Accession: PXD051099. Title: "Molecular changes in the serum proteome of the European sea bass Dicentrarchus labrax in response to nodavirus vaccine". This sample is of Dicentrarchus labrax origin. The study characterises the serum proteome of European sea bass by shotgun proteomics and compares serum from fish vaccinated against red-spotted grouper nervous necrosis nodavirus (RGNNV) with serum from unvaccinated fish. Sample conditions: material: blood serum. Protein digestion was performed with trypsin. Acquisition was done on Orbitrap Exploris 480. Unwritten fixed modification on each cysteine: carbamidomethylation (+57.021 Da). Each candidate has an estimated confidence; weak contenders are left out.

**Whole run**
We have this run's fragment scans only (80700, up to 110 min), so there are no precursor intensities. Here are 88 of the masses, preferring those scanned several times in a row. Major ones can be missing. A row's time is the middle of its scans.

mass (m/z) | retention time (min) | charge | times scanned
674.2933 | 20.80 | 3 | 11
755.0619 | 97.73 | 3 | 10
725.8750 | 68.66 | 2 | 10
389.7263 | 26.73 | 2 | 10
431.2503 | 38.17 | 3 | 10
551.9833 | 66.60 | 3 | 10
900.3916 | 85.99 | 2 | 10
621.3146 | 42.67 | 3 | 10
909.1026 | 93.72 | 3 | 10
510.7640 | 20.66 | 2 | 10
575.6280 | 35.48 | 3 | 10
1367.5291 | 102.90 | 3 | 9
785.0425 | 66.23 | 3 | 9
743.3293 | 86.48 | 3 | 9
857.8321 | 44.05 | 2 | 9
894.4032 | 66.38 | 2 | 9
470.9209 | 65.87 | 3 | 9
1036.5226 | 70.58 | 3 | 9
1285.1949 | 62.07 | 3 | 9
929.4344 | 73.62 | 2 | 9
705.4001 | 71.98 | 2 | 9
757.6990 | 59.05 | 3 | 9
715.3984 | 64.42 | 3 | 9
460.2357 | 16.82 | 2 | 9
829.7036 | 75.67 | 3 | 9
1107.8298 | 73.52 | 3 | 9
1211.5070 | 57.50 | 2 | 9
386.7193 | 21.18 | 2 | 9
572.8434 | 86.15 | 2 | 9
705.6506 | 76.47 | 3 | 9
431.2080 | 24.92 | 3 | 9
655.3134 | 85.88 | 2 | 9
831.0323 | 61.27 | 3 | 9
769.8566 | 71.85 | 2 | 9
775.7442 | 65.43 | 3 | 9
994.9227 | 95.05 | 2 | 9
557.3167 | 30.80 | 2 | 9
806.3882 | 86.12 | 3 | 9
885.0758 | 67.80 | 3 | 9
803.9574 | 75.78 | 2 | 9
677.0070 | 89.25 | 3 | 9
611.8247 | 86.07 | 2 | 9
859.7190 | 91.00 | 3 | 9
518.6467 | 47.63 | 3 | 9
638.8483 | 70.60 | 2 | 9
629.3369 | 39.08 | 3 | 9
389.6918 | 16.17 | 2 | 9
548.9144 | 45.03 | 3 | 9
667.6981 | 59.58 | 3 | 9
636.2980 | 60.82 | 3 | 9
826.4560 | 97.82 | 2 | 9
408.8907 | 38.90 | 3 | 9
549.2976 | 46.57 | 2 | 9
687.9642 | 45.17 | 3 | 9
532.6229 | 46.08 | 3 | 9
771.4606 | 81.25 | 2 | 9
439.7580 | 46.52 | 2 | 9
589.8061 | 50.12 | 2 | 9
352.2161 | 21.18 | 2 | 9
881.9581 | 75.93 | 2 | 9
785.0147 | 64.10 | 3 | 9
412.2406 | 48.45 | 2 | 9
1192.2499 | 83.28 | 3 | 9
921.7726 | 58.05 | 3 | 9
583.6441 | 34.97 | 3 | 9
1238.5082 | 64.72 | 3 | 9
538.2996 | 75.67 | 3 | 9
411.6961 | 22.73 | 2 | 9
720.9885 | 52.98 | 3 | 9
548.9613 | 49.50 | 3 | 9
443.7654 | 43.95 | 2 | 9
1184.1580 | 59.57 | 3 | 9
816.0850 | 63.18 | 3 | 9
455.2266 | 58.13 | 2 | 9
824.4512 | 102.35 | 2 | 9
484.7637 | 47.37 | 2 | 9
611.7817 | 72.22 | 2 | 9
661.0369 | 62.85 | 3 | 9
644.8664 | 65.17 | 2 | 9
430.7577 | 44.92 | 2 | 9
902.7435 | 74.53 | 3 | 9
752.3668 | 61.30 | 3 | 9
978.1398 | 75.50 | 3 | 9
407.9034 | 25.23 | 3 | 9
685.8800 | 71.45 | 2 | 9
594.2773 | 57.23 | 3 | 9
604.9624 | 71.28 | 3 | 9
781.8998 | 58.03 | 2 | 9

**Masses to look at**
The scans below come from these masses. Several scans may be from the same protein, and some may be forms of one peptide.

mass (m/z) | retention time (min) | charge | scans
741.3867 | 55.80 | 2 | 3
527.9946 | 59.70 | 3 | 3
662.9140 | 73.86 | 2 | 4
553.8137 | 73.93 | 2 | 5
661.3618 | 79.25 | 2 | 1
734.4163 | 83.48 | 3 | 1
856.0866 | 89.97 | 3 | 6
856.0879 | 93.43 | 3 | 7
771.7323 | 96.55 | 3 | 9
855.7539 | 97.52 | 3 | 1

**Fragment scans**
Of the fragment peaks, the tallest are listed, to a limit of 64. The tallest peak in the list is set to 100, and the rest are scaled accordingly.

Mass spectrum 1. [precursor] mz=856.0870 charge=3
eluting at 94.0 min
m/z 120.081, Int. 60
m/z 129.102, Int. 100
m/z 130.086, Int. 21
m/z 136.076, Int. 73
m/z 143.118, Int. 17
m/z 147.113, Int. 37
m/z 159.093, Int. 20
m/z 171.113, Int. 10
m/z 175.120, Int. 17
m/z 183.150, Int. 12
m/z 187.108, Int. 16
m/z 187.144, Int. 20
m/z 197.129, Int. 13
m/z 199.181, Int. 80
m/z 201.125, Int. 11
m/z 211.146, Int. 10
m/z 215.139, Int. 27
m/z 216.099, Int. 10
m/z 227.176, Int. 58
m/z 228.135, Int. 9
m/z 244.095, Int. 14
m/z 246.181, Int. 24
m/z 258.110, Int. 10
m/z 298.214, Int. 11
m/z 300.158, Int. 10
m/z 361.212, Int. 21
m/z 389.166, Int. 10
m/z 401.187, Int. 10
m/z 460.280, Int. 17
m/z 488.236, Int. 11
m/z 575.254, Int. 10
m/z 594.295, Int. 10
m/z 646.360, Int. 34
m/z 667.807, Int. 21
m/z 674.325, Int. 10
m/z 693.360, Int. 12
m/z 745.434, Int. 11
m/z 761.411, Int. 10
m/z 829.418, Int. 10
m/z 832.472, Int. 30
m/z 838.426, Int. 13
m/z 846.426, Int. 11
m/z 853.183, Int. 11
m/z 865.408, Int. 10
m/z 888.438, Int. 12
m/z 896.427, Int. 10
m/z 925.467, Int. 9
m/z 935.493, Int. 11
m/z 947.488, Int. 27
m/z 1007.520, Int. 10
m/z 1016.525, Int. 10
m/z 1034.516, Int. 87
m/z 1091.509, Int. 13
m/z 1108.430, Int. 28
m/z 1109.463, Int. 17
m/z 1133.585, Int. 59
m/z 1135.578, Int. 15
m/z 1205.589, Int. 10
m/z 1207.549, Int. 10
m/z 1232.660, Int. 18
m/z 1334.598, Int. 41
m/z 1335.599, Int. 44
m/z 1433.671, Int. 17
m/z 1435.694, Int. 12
Proposed sequence: ILAYYHTNN(deam)NEVVSDSVWVDVK, uncertain, 60%; or ILAYYHTN(deam)NNEVVSDSVWVDVK, outside chance, 35%
From: Complement component c3-1 (C3, F8R8R0)
Peak annotations (first sequence):
  129.10 y1-H2O
  130.09 y1-NH3
  136.08 immonium Y
  147.11 y1
  159.09 immonium W
  187.11 internal VS
  199.18 a2
  216.10 internal TN
  227.18 b2
  244.10 internal NE
  246.18 y2
  298.21 b3
  361.21 y3
  389.17 internal VSDS
  401.19 internal WVD
  460.28 y4
  646.36 y5
  667.81 b11²⁺
  745.43 y6
  761.41 b6
  832.47 y7
  947.49 y8
  1034.52 y9
  1091.51 b9
  1133.59 y10
  1232.66 y11
  1334.60 b11
  1335.60 b11 M+1
  1433.67 b12

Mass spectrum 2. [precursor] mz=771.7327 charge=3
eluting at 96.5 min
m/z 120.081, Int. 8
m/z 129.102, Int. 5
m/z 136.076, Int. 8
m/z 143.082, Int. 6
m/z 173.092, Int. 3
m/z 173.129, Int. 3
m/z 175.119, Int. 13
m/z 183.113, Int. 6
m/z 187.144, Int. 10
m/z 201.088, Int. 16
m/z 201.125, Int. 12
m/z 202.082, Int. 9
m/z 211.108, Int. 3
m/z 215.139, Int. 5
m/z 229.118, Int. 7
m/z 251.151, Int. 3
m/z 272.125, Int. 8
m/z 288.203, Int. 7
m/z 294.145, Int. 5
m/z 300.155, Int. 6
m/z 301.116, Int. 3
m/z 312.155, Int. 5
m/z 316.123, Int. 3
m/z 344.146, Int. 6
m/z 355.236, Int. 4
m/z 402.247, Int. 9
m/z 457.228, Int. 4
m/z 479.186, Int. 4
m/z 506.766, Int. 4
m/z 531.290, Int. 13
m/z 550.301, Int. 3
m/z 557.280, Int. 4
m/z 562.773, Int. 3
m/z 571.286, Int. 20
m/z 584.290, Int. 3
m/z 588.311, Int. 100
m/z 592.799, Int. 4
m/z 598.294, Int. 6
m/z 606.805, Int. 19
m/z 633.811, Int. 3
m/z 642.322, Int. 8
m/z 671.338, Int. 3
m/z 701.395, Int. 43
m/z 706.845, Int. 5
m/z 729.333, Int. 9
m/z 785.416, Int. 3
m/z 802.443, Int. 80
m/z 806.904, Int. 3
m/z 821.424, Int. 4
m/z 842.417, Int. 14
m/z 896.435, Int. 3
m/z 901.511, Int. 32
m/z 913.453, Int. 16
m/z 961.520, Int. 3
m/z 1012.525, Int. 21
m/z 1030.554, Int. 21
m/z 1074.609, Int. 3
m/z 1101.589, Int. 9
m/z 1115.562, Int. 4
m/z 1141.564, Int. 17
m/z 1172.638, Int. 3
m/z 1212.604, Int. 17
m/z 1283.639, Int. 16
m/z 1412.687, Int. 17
Proposed sequence: SNNYIHIAVEAAEVTLGENLR, secure, 99%
From: Complement component c3-1 (C3, F8R8R0)
Peak annotations:
  136.08 immonium Y
  143.08 internal AA
  173.09 internal EA-CO
  173.13 internal VT-CO
  175.12 y1
  183.11 internal VT-H2O
  187.14 internal TL-CO
  201.09 internal EA
  201.13 internal VT
  202.08 b2
  211.11 internal VE-H2O
  215.14 internal TL
  229.12 internal VE
  251.15 internal IH
  272.13 internal EAA
  288.20 y2
  300.16 internal AVE
  301.12 internal GEN
  316.12 b3
  402.25 y3
  457.23 b8²⁺
  479.19 b4
  506.77 b9²⁺
  531.29 y4
  562.77 b10-NH3²⁺
  571.29 b10²⁺
  588.31 y5
  598.29 b11-NH3²⁺
  606.81 b11²⁺
  633.81 b12-NH3²⁺
  642.32 b12²⁺
  701.40 y6
  706.85 b13²⁺
  729.33 b6
  785.42 y7-NH3
  802.44 y7
  806.90 b15²⁺
  842.42 b7
  896.44 b8-NH3
  901.51 y8
  913.45 b8
  1012.53 b9
  1030.55 y9
  1101.59 y10
  1141.56 b10
  1172.64 y11
  1212.60 b11
  1283.64 b12
  1412.69 b13

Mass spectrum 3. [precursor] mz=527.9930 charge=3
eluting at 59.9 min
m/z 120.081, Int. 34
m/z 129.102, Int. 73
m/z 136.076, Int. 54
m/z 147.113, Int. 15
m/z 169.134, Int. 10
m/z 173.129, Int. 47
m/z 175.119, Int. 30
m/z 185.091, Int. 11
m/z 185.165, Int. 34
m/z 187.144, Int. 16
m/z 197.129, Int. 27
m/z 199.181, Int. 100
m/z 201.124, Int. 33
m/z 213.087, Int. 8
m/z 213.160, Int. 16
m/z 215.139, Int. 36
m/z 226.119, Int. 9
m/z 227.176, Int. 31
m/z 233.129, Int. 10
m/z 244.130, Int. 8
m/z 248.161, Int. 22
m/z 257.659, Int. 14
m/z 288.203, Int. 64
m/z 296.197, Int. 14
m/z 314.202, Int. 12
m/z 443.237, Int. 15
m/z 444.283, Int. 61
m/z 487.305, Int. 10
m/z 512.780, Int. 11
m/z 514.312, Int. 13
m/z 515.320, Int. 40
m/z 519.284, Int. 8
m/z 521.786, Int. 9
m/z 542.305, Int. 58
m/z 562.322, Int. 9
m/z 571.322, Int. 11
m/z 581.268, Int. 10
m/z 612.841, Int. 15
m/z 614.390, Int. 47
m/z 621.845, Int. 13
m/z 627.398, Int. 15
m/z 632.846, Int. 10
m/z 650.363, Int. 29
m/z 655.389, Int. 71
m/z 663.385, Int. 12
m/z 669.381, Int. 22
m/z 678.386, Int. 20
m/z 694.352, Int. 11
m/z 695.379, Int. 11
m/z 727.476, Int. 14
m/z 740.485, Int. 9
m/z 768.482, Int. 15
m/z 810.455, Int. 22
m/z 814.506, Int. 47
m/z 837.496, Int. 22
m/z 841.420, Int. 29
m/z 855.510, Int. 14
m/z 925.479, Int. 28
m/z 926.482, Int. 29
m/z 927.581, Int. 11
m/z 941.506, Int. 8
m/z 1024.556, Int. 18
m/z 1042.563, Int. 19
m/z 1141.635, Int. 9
Proposed sequence: TRGQVLISLVAPVTK, secure, 99%
From: Complement component c3-1 (C3, F8R8R0)
Peak annotations:
  129.10 y1-H2O
  147.11 y1
  248.16 y2
  443.24 b4
  444.28 y4
  514.31 a5
  515.32 y5
  542.31 b5
  614.39 y6
  627.40 a6
  655.39 b6
  727.48 y7
  740.49 a7
  768.48 b7
  814.51 y8
  837.50 b8-H2O
  855.51 b8
  927.58 y9

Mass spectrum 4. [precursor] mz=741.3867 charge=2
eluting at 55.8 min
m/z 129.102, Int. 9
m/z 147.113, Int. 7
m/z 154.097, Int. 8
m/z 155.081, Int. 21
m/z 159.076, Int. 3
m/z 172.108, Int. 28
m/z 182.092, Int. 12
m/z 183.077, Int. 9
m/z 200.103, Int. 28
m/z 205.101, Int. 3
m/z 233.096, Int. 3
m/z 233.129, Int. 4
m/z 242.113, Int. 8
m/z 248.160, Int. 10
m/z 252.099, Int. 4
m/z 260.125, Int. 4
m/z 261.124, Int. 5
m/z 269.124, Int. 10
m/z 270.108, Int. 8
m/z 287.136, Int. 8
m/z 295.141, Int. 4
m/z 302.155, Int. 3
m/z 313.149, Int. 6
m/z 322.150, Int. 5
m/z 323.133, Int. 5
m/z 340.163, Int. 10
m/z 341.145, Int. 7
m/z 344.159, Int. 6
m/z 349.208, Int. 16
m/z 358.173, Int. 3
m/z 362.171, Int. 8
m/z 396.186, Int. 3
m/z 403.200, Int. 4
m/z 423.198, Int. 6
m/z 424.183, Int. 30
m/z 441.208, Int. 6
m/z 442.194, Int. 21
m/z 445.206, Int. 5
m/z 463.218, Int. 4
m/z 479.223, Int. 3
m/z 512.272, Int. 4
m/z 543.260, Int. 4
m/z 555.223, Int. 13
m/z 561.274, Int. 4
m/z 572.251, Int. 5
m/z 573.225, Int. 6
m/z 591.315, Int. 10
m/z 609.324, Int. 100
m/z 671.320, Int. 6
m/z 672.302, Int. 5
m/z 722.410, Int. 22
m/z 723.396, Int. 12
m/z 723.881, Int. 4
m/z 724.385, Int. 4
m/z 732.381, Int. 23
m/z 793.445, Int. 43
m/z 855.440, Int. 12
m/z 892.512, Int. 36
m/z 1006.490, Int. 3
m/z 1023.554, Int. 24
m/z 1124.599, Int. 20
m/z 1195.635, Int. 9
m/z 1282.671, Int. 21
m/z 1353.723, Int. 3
Proposed sequence: QASATMVALPYTTK, secure, 99%
From: Complement component c3-1 (C3, F8R8R0)
Peak annotations:
  129.10 y1-H2O
  147.11 y1
  159.08 internal AS
  172.11 a2
  182.09 b2-H2O
  183.08 b2-NH3
  200.10 b2
  205.10 internal TM-CO
  233.10 internal TM
  233.13 internal PY-CO
  242.11 internal SAT-H2O
  248.16 y2
  260.13 internal SAT
  261.12 internal PY
  269.12 b3-H2O
  270.11 b3-NH3
  287.14 b3
  302.16 internal MVA
  340.16 b4-H2O
  341.15 b4-NH3
  344.16 internal PYT-H2O
  349.21 y3
  358.17 b4
  362.17 internal PYT
  403.20 internal ATMV
  441.21 b5-H2O
  442.19 b5-NH3
  463.22 internal PYTT
  512.27 y4
  572.25 b6-H2O
  591.32 y5-H2O
  609.32 y5
  671.32 b7-H2O
  672.30 b7-NH3
  722.41 y6
  732.38 prec-H2O²⁺
  793.45 y7
  855.44 b9-H2O
  892.51 y8
  1023.55 y9
  1124.60 y10
  1195.64 y11
  1282.67 y12

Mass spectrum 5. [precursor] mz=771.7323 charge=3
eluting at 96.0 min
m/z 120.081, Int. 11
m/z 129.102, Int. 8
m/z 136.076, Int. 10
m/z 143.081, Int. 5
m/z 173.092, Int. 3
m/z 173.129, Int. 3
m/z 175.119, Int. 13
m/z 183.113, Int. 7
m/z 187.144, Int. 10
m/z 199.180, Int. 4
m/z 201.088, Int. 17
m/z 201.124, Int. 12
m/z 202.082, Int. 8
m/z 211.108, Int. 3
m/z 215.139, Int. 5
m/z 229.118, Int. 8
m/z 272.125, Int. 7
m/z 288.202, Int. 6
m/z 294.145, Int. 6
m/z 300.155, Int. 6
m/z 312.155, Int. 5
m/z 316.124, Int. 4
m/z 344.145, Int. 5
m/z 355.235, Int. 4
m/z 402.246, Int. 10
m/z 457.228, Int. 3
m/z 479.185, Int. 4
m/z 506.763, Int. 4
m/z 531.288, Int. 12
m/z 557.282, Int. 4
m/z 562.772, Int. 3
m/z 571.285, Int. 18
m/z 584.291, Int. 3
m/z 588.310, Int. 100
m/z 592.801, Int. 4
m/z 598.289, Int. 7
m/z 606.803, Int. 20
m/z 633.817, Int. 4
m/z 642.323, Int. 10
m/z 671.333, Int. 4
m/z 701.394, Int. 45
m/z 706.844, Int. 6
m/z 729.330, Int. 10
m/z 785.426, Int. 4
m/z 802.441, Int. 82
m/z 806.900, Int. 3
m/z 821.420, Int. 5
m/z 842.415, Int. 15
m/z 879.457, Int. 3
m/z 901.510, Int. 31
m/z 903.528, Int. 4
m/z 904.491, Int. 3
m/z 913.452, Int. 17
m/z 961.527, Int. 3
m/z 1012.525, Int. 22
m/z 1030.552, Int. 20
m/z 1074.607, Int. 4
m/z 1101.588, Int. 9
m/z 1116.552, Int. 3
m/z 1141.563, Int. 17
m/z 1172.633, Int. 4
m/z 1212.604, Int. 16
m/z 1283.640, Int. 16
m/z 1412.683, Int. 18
Same precursor as scan 2. Recurring here: scan 2's y4, y5, y6, y7, y8, y9, y10 and y11.
Proposed sequence: SNNYIHIAVEAAEVTLGENLR, secure, 99%
From: Complement component c3-1 (C3, F8R8R0)
Peak annotations:
  136.08 immonium Y
  143.08 internal AA
  173.09 internal EA-CO
  173.13 internal VT-CO
  175.12 y1
  183.11 internal VT-H2O
  187.14 internal TL-CO
  201.09 internal EA
  201.12 internal VT
  202.08 b2
  211.11 internal VE-H2O
  215.14 internal TL
  229.12 internal VE
  272.13 internal EAA
  288.20 y2
  300.16 internal AVE
  316.12 b3
  402.25 y3
  457.23 b8²⁺
  479.19 b4
  506.76 b9²⁺
  531.29 y4
  562.77 b10-NH3²⁺
  571.29 b10²⁺
  588.31 y5
  598.29 b11-NH3²⁺
  606.80 b11²⁺
  642.32 b12²⁺
  701.39 y6
  706.84 b13²⁺
  729.33 b6
  802.44 y7
  806.90 b15²⁺
  842.42 b7
  901.51 y8
  913.45 b8
  1012.53 b9
  1030.55 y9
  1101.59 y10
  1141.56 b10
  1172.63 y11
  1212.60 b11
  1283.64 b12
  1412.68 b13

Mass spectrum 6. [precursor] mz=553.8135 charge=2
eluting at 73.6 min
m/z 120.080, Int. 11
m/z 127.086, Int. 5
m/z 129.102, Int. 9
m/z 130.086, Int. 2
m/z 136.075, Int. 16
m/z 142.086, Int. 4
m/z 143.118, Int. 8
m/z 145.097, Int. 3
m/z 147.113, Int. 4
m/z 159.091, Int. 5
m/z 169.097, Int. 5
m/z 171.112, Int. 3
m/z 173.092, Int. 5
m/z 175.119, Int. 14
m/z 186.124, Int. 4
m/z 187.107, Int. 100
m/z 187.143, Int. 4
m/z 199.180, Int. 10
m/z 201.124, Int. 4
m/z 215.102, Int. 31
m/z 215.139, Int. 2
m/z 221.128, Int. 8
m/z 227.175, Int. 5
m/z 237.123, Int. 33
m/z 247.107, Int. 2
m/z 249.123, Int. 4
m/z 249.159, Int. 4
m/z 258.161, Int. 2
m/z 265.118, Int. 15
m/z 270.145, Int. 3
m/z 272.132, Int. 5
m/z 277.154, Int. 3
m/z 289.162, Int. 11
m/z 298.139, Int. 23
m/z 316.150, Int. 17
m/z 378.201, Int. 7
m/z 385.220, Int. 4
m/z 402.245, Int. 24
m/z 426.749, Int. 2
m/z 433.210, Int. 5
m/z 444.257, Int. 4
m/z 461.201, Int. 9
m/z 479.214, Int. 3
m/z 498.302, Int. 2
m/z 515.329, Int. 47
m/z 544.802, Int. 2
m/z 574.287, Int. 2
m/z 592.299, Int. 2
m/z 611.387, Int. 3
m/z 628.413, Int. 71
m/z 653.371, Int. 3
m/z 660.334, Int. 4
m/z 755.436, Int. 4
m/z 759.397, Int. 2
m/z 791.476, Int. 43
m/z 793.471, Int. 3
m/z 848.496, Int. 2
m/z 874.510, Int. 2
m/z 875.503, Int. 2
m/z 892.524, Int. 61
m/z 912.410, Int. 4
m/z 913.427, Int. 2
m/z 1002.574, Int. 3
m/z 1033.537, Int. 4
Proposed sequence: DVTYLILNR, secure, 99%
From: Complement component c3-1 (C3, F8R8R0)
Peak annotations:
  136.08 immonium Y
  175.12 y1
  187.11 a2
  199.18 internal LI-CO
  201.12 internal VT
  215.10 b2
  227.18 internal LI
  237.12 internal TY-CO
  247.11 internal TY-H2O
  249.16 internal YL-CO
  265.12 internal TY
  272.13 y2-NH3
  277.15 internal YL
  289.16 y2
  298.14 b3-H2O
  316.15 b3
  378.20 internal TYL
  385.22 y3-NH3
  402.25 y3
  461.20 b4-H2O
  479.21 b4
  498.30 y4-NH3
  515.33 y4
  574.29 b5-H2O
  592.30 b5
  611.39 y5-NH3
  628.41 y5
  791.48 y6
  874.51 y7-H2O
  875.50 y7-NH3
  892.52 y7

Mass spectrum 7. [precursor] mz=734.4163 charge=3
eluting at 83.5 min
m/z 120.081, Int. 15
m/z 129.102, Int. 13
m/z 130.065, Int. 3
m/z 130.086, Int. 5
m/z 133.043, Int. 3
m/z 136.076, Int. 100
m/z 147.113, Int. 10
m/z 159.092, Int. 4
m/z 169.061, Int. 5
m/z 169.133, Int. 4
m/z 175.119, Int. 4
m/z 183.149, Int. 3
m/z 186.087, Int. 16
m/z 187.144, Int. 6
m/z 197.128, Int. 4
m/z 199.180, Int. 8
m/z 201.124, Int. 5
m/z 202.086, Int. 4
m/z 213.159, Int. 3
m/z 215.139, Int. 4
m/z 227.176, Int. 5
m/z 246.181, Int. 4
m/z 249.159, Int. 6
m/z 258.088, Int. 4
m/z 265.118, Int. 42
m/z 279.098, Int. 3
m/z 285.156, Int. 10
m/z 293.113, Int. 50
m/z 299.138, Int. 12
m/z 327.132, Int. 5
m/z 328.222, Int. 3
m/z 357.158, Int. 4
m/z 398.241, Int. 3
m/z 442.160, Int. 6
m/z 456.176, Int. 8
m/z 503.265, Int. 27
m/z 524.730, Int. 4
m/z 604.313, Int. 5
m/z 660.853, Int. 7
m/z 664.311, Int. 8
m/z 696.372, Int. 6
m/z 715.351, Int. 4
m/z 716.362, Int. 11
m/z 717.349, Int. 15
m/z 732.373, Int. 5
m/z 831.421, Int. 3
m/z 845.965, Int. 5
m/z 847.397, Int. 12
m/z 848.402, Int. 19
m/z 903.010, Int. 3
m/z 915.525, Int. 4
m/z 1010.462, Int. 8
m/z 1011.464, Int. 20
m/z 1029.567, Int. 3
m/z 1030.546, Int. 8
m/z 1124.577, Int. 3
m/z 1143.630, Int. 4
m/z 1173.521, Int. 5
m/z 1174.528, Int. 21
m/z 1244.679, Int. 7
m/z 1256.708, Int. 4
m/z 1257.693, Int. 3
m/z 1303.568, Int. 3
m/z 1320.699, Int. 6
Proposed sequence: GQVLISLVAPVTKEM(ox)LPSFR, probable, 90%
From: Complement component c3-1 (C3, F8R8R0)
Peak annotations:
  120.08 immonium F
  169.06 b2-NH3
  175.12 y1
  186.09 b2
  285.16 b3
  398.24 b4
  503.27 y8-H2O²⁺
  660.85 y11²⁺
  696.37 y12²⁺
  845.97 y15²⁺
  1124.58 y9
  1256.71 y11-CH4SO
  1320.70 y11

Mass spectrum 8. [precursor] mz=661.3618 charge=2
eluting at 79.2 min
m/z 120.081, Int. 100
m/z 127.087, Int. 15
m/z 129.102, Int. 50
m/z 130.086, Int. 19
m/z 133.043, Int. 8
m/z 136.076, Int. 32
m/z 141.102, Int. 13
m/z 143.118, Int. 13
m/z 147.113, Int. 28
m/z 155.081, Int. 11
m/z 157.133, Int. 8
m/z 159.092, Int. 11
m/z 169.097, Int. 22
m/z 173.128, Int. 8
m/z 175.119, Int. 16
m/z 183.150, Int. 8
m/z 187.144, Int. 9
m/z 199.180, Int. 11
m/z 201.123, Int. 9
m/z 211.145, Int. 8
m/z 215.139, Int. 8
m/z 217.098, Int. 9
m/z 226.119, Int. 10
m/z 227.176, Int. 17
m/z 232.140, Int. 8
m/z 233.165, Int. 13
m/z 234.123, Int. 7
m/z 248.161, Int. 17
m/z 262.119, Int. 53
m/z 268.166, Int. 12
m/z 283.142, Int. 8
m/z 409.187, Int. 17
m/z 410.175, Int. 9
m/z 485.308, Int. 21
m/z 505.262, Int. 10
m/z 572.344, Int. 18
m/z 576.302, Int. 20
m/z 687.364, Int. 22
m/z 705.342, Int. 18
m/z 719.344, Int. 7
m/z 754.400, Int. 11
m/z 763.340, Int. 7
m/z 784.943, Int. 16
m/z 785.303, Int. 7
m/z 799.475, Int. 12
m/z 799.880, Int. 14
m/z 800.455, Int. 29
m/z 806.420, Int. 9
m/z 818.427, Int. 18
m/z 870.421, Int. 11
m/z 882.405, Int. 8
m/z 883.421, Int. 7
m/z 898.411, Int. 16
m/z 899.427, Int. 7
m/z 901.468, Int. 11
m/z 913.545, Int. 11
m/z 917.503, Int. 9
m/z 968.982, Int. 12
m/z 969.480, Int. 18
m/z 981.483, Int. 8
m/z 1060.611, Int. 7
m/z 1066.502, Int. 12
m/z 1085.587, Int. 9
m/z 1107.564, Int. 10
Proposed sequence: FNFILN(deam)SPIQK, secure, 99%
From: Complement component c3-1 (C3, F8R8R0)
Peak annotations:
  120.08 immonium F
  129.10 y1-H2O
  130.09 y1-NH3
  147.11 y1
  234.12 a2
  262.12 b2
  409.19 b3
  485.31 y4
  572.34 y5
  687.36 y6
  800.46 y7
  913.55 y8
  1060.61 y9

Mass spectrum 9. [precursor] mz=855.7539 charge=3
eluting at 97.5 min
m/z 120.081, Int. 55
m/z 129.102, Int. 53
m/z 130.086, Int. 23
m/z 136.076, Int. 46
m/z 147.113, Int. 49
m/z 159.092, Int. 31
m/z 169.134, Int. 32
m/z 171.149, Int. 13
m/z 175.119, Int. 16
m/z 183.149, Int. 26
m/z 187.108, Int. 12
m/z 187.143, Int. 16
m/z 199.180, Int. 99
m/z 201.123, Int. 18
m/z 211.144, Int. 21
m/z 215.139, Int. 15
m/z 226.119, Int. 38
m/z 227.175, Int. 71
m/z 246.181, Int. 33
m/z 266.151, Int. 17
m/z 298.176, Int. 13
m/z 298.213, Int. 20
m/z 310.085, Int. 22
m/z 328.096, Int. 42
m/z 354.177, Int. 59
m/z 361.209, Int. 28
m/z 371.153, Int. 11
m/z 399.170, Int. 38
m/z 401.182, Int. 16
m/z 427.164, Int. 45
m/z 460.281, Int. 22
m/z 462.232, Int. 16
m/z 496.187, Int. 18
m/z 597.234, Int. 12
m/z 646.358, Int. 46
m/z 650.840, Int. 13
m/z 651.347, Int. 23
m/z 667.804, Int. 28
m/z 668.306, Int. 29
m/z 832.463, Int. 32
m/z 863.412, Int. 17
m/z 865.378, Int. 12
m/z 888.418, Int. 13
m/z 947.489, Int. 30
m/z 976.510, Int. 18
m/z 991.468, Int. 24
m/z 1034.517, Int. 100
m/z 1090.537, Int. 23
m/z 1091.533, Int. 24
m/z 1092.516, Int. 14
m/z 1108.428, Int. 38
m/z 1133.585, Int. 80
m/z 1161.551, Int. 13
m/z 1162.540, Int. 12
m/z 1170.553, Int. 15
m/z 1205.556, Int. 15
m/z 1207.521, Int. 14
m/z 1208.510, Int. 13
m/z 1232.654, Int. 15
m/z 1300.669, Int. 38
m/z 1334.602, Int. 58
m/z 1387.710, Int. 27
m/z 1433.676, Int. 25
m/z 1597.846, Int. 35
Proposed sequence: ILAYYHTNNNEVVSDSVWVDVK, probable, 90%
From: Complement component c3-1 (C3, F8R8R0)
Peak annotations:
  129.10 y1-H2O
  130.09 y1-NH3
  136.08 immonium Y
  147.11 y1
  159.09 immonium W
  187.11 internal VS
  199.18 a2
  227.18 b2
  246.18 y2
  298.21 b3
  361.21 y3
  401.18 internal WVD
  460.28 y4
  646.36 y5
  832.46 y7
  947.49 y8
  1034.52 y9
  1090.54 b9
  1091.53 b9 M+1
  1133.59 y10
  1161.55 y20-NH3²⁺
  1232.65 y11

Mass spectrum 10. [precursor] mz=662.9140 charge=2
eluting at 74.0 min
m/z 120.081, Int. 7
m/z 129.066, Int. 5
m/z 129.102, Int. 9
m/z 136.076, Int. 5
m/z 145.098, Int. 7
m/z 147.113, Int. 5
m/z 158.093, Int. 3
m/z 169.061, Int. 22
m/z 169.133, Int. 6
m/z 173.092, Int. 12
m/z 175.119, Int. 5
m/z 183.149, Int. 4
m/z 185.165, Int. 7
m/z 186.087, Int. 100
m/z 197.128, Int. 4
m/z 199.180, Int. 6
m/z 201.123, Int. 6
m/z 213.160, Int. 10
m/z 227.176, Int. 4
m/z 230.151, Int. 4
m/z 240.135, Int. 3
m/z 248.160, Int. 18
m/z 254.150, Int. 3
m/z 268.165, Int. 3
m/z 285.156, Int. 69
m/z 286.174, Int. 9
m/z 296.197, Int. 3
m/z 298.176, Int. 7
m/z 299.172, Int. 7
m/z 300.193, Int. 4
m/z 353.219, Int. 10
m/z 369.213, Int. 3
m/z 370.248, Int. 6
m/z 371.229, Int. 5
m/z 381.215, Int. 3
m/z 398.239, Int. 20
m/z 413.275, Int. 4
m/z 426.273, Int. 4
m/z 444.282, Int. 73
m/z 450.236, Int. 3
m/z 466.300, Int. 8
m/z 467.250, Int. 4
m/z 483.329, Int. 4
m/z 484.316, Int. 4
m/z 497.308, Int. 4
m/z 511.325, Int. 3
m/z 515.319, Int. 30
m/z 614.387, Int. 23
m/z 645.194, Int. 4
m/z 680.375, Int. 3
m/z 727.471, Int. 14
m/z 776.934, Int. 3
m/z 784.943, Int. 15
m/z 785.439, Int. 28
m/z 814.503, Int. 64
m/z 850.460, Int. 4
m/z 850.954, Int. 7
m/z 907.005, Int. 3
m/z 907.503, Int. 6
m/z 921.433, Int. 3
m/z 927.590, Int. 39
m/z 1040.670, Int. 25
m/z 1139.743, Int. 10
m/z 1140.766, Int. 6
Against scan 3, the neutral mass is about 257.14 Da lighter. Shared peaks include that scan's y1, y2, y4, y5, y6, y7, y8 and y9. Moved by the same mass: that scan's b4 to 186.09 (b2 here), b5 to 285.16 (b3 here), b6 to 398.24 (b4 here), b7 to 511.33 (b5 here).
Proposed sequence: GQVLISLVAPVTK, secure, 99%
From: Complement component c3-1 (C3, F8R8R0)
Peak annotations:
  129.10 y1-H2O
  147.11 y1
  158.09 a2
  169.06 b2-NH3
  169.13 internal PV-CO
  185.17 internal VL-CO
  186.09 b2
  197.13 internal PV
  199.18 internal LI-CO
  201.12 internal IS
  213.16 internal VL
  227.18 internal LI
  230.15 y2-H2O
  248.16 y2
  268.17 internal VAP
  285.16 b3
  298.18 internal PVT
  300.19 internal SLV
  369.21 internal APVT
  370.25 a4
  371.23 internal SLVA
  381.22 b4-NH3
  398.24 b4
  413.28 internal VLIS
  426.27 y4-H2O
  444.28 y4
  483.33 a5
  497.31 y5-H2O
  511.33 b5
  515.32 y5
  614.39 y6
  727.47 y7
  814.50 y8
  927.59 y9
  1040.67 y10
  1139.74 y11

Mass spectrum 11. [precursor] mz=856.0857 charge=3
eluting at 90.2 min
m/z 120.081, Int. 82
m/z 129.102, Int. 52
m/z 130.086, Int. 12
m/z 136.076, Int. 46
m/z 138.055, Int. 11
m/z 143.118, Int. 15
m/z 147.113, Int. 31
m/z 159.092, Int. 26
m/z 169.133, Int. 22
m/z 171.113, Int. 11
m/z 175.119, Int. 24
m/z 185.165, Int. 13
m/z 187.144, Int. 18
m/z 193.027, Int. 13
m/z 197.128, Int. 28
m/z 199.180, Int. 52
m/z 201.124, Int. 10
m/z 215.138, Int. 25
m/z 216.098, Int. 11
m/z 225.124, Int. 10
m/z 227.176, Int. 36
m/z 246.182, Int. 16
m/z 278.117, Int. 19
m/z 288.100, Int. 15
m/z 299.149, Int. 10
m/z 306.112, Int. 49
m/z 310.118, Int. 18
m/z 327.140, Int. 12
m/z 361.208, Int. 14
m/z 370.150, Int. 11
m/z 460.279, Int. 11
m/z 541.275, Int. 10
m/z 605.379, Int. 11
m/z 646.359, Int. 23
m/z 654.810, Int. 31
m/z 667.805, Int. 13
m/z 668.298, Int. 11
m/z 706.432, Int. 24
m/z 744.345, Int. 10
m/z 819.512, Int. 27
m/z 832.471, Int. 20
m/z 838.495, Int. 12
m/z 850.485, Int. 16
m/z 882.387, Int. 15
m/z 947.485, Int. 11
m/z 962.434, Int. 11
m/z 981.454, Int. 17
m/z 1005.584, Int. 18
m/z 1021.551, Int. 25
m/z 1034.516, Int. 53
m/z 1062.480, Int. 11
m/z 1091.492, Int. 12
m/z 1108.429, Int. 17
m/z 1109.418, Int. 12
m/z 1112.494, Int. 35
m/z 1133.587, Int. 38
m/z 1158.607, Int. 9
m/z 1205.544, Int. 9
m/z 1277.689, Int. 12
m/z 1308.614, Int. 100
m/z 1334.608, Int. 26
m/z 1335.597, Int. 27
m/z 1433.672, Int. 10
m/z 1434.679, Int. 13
Proposed sequence: ILAYYHTNNN(deam)EVVSDSVWVDVK, outside chance, 35%; or ILAYYHTNN(deam)NEVVSDSVWVDVK, outside chance, 30%; or ILAYYHTN(deam)NNEVVSDSVWVDVK, outside chance, 30%
From: Complement component c3-1 (C3, F8R8R0)
Peak annotations (first sequence):
  129.10 y1-H2O
  130.09 y1-NH3
  136.08 immonium Y
  147.11 y1
  159.09 immonium W
  199.18 a2
  227.18 b2
  246.18 y2
  361.21 y3
  460.28 y4
  646.36 y5
  667.81 b11²⁺
  947.49 y8
  1034.52 y9
  1133.59 y10
  1334.61 b11
  1433.67 b12
  1434.68 b12 M+1

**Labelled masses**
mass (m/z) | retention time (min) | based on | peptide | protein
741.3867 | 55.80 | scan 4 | QASATMVALPYTTK | Complement component c3-1 (F8R8R0)
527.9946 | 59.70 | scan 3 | TRGQVLISLVAPVTK | Complement component c3-1 (F8R8R0)
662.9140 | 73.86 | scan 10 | GQVLISLVAPVTK | Complement component c3-1 (F8R8R0)
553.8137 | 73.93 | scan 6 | DVTYLILNR | Complement component c3-1 (F8R8R0)
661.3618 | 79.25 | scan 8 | FNFILN(deam)SPIQK | Complement component c3-1 (F8R8R0)
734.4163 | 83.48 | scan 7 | GQVLISLVAPVTKEM(ox)LPSFR | Complement component c3-1 (F8R8R0)
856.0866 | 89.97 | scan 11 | ILAYYHTNNN(deam)EVVSDSVWVDVK (site uncertain) | Complement component c3-1 (F8R8R0)
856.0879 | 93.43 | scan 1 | ILAYYHTNN(deam)NEVVSDSVWVDVK (site uncertain) | Complement component c3-1 (F8R8R0)
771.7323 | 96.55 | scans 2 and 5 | SNNYIHIAVEAAEVTLGENLR | Complement component c3-1 (F8R8R0)
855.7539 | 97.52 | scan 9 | ILAYYHTNNNEVVSDSVWVDVK | Complement component c3-1 (F8R8R0)

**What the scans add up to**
- Scans 1, 2, 3, 4, 5, 6, 7, 8, 9, 10 and 11: 8 peptides of Complement component c3-1 (C3, F8R8R0). These scans cover residues 439-493 and 504-547 of its 1653 residues.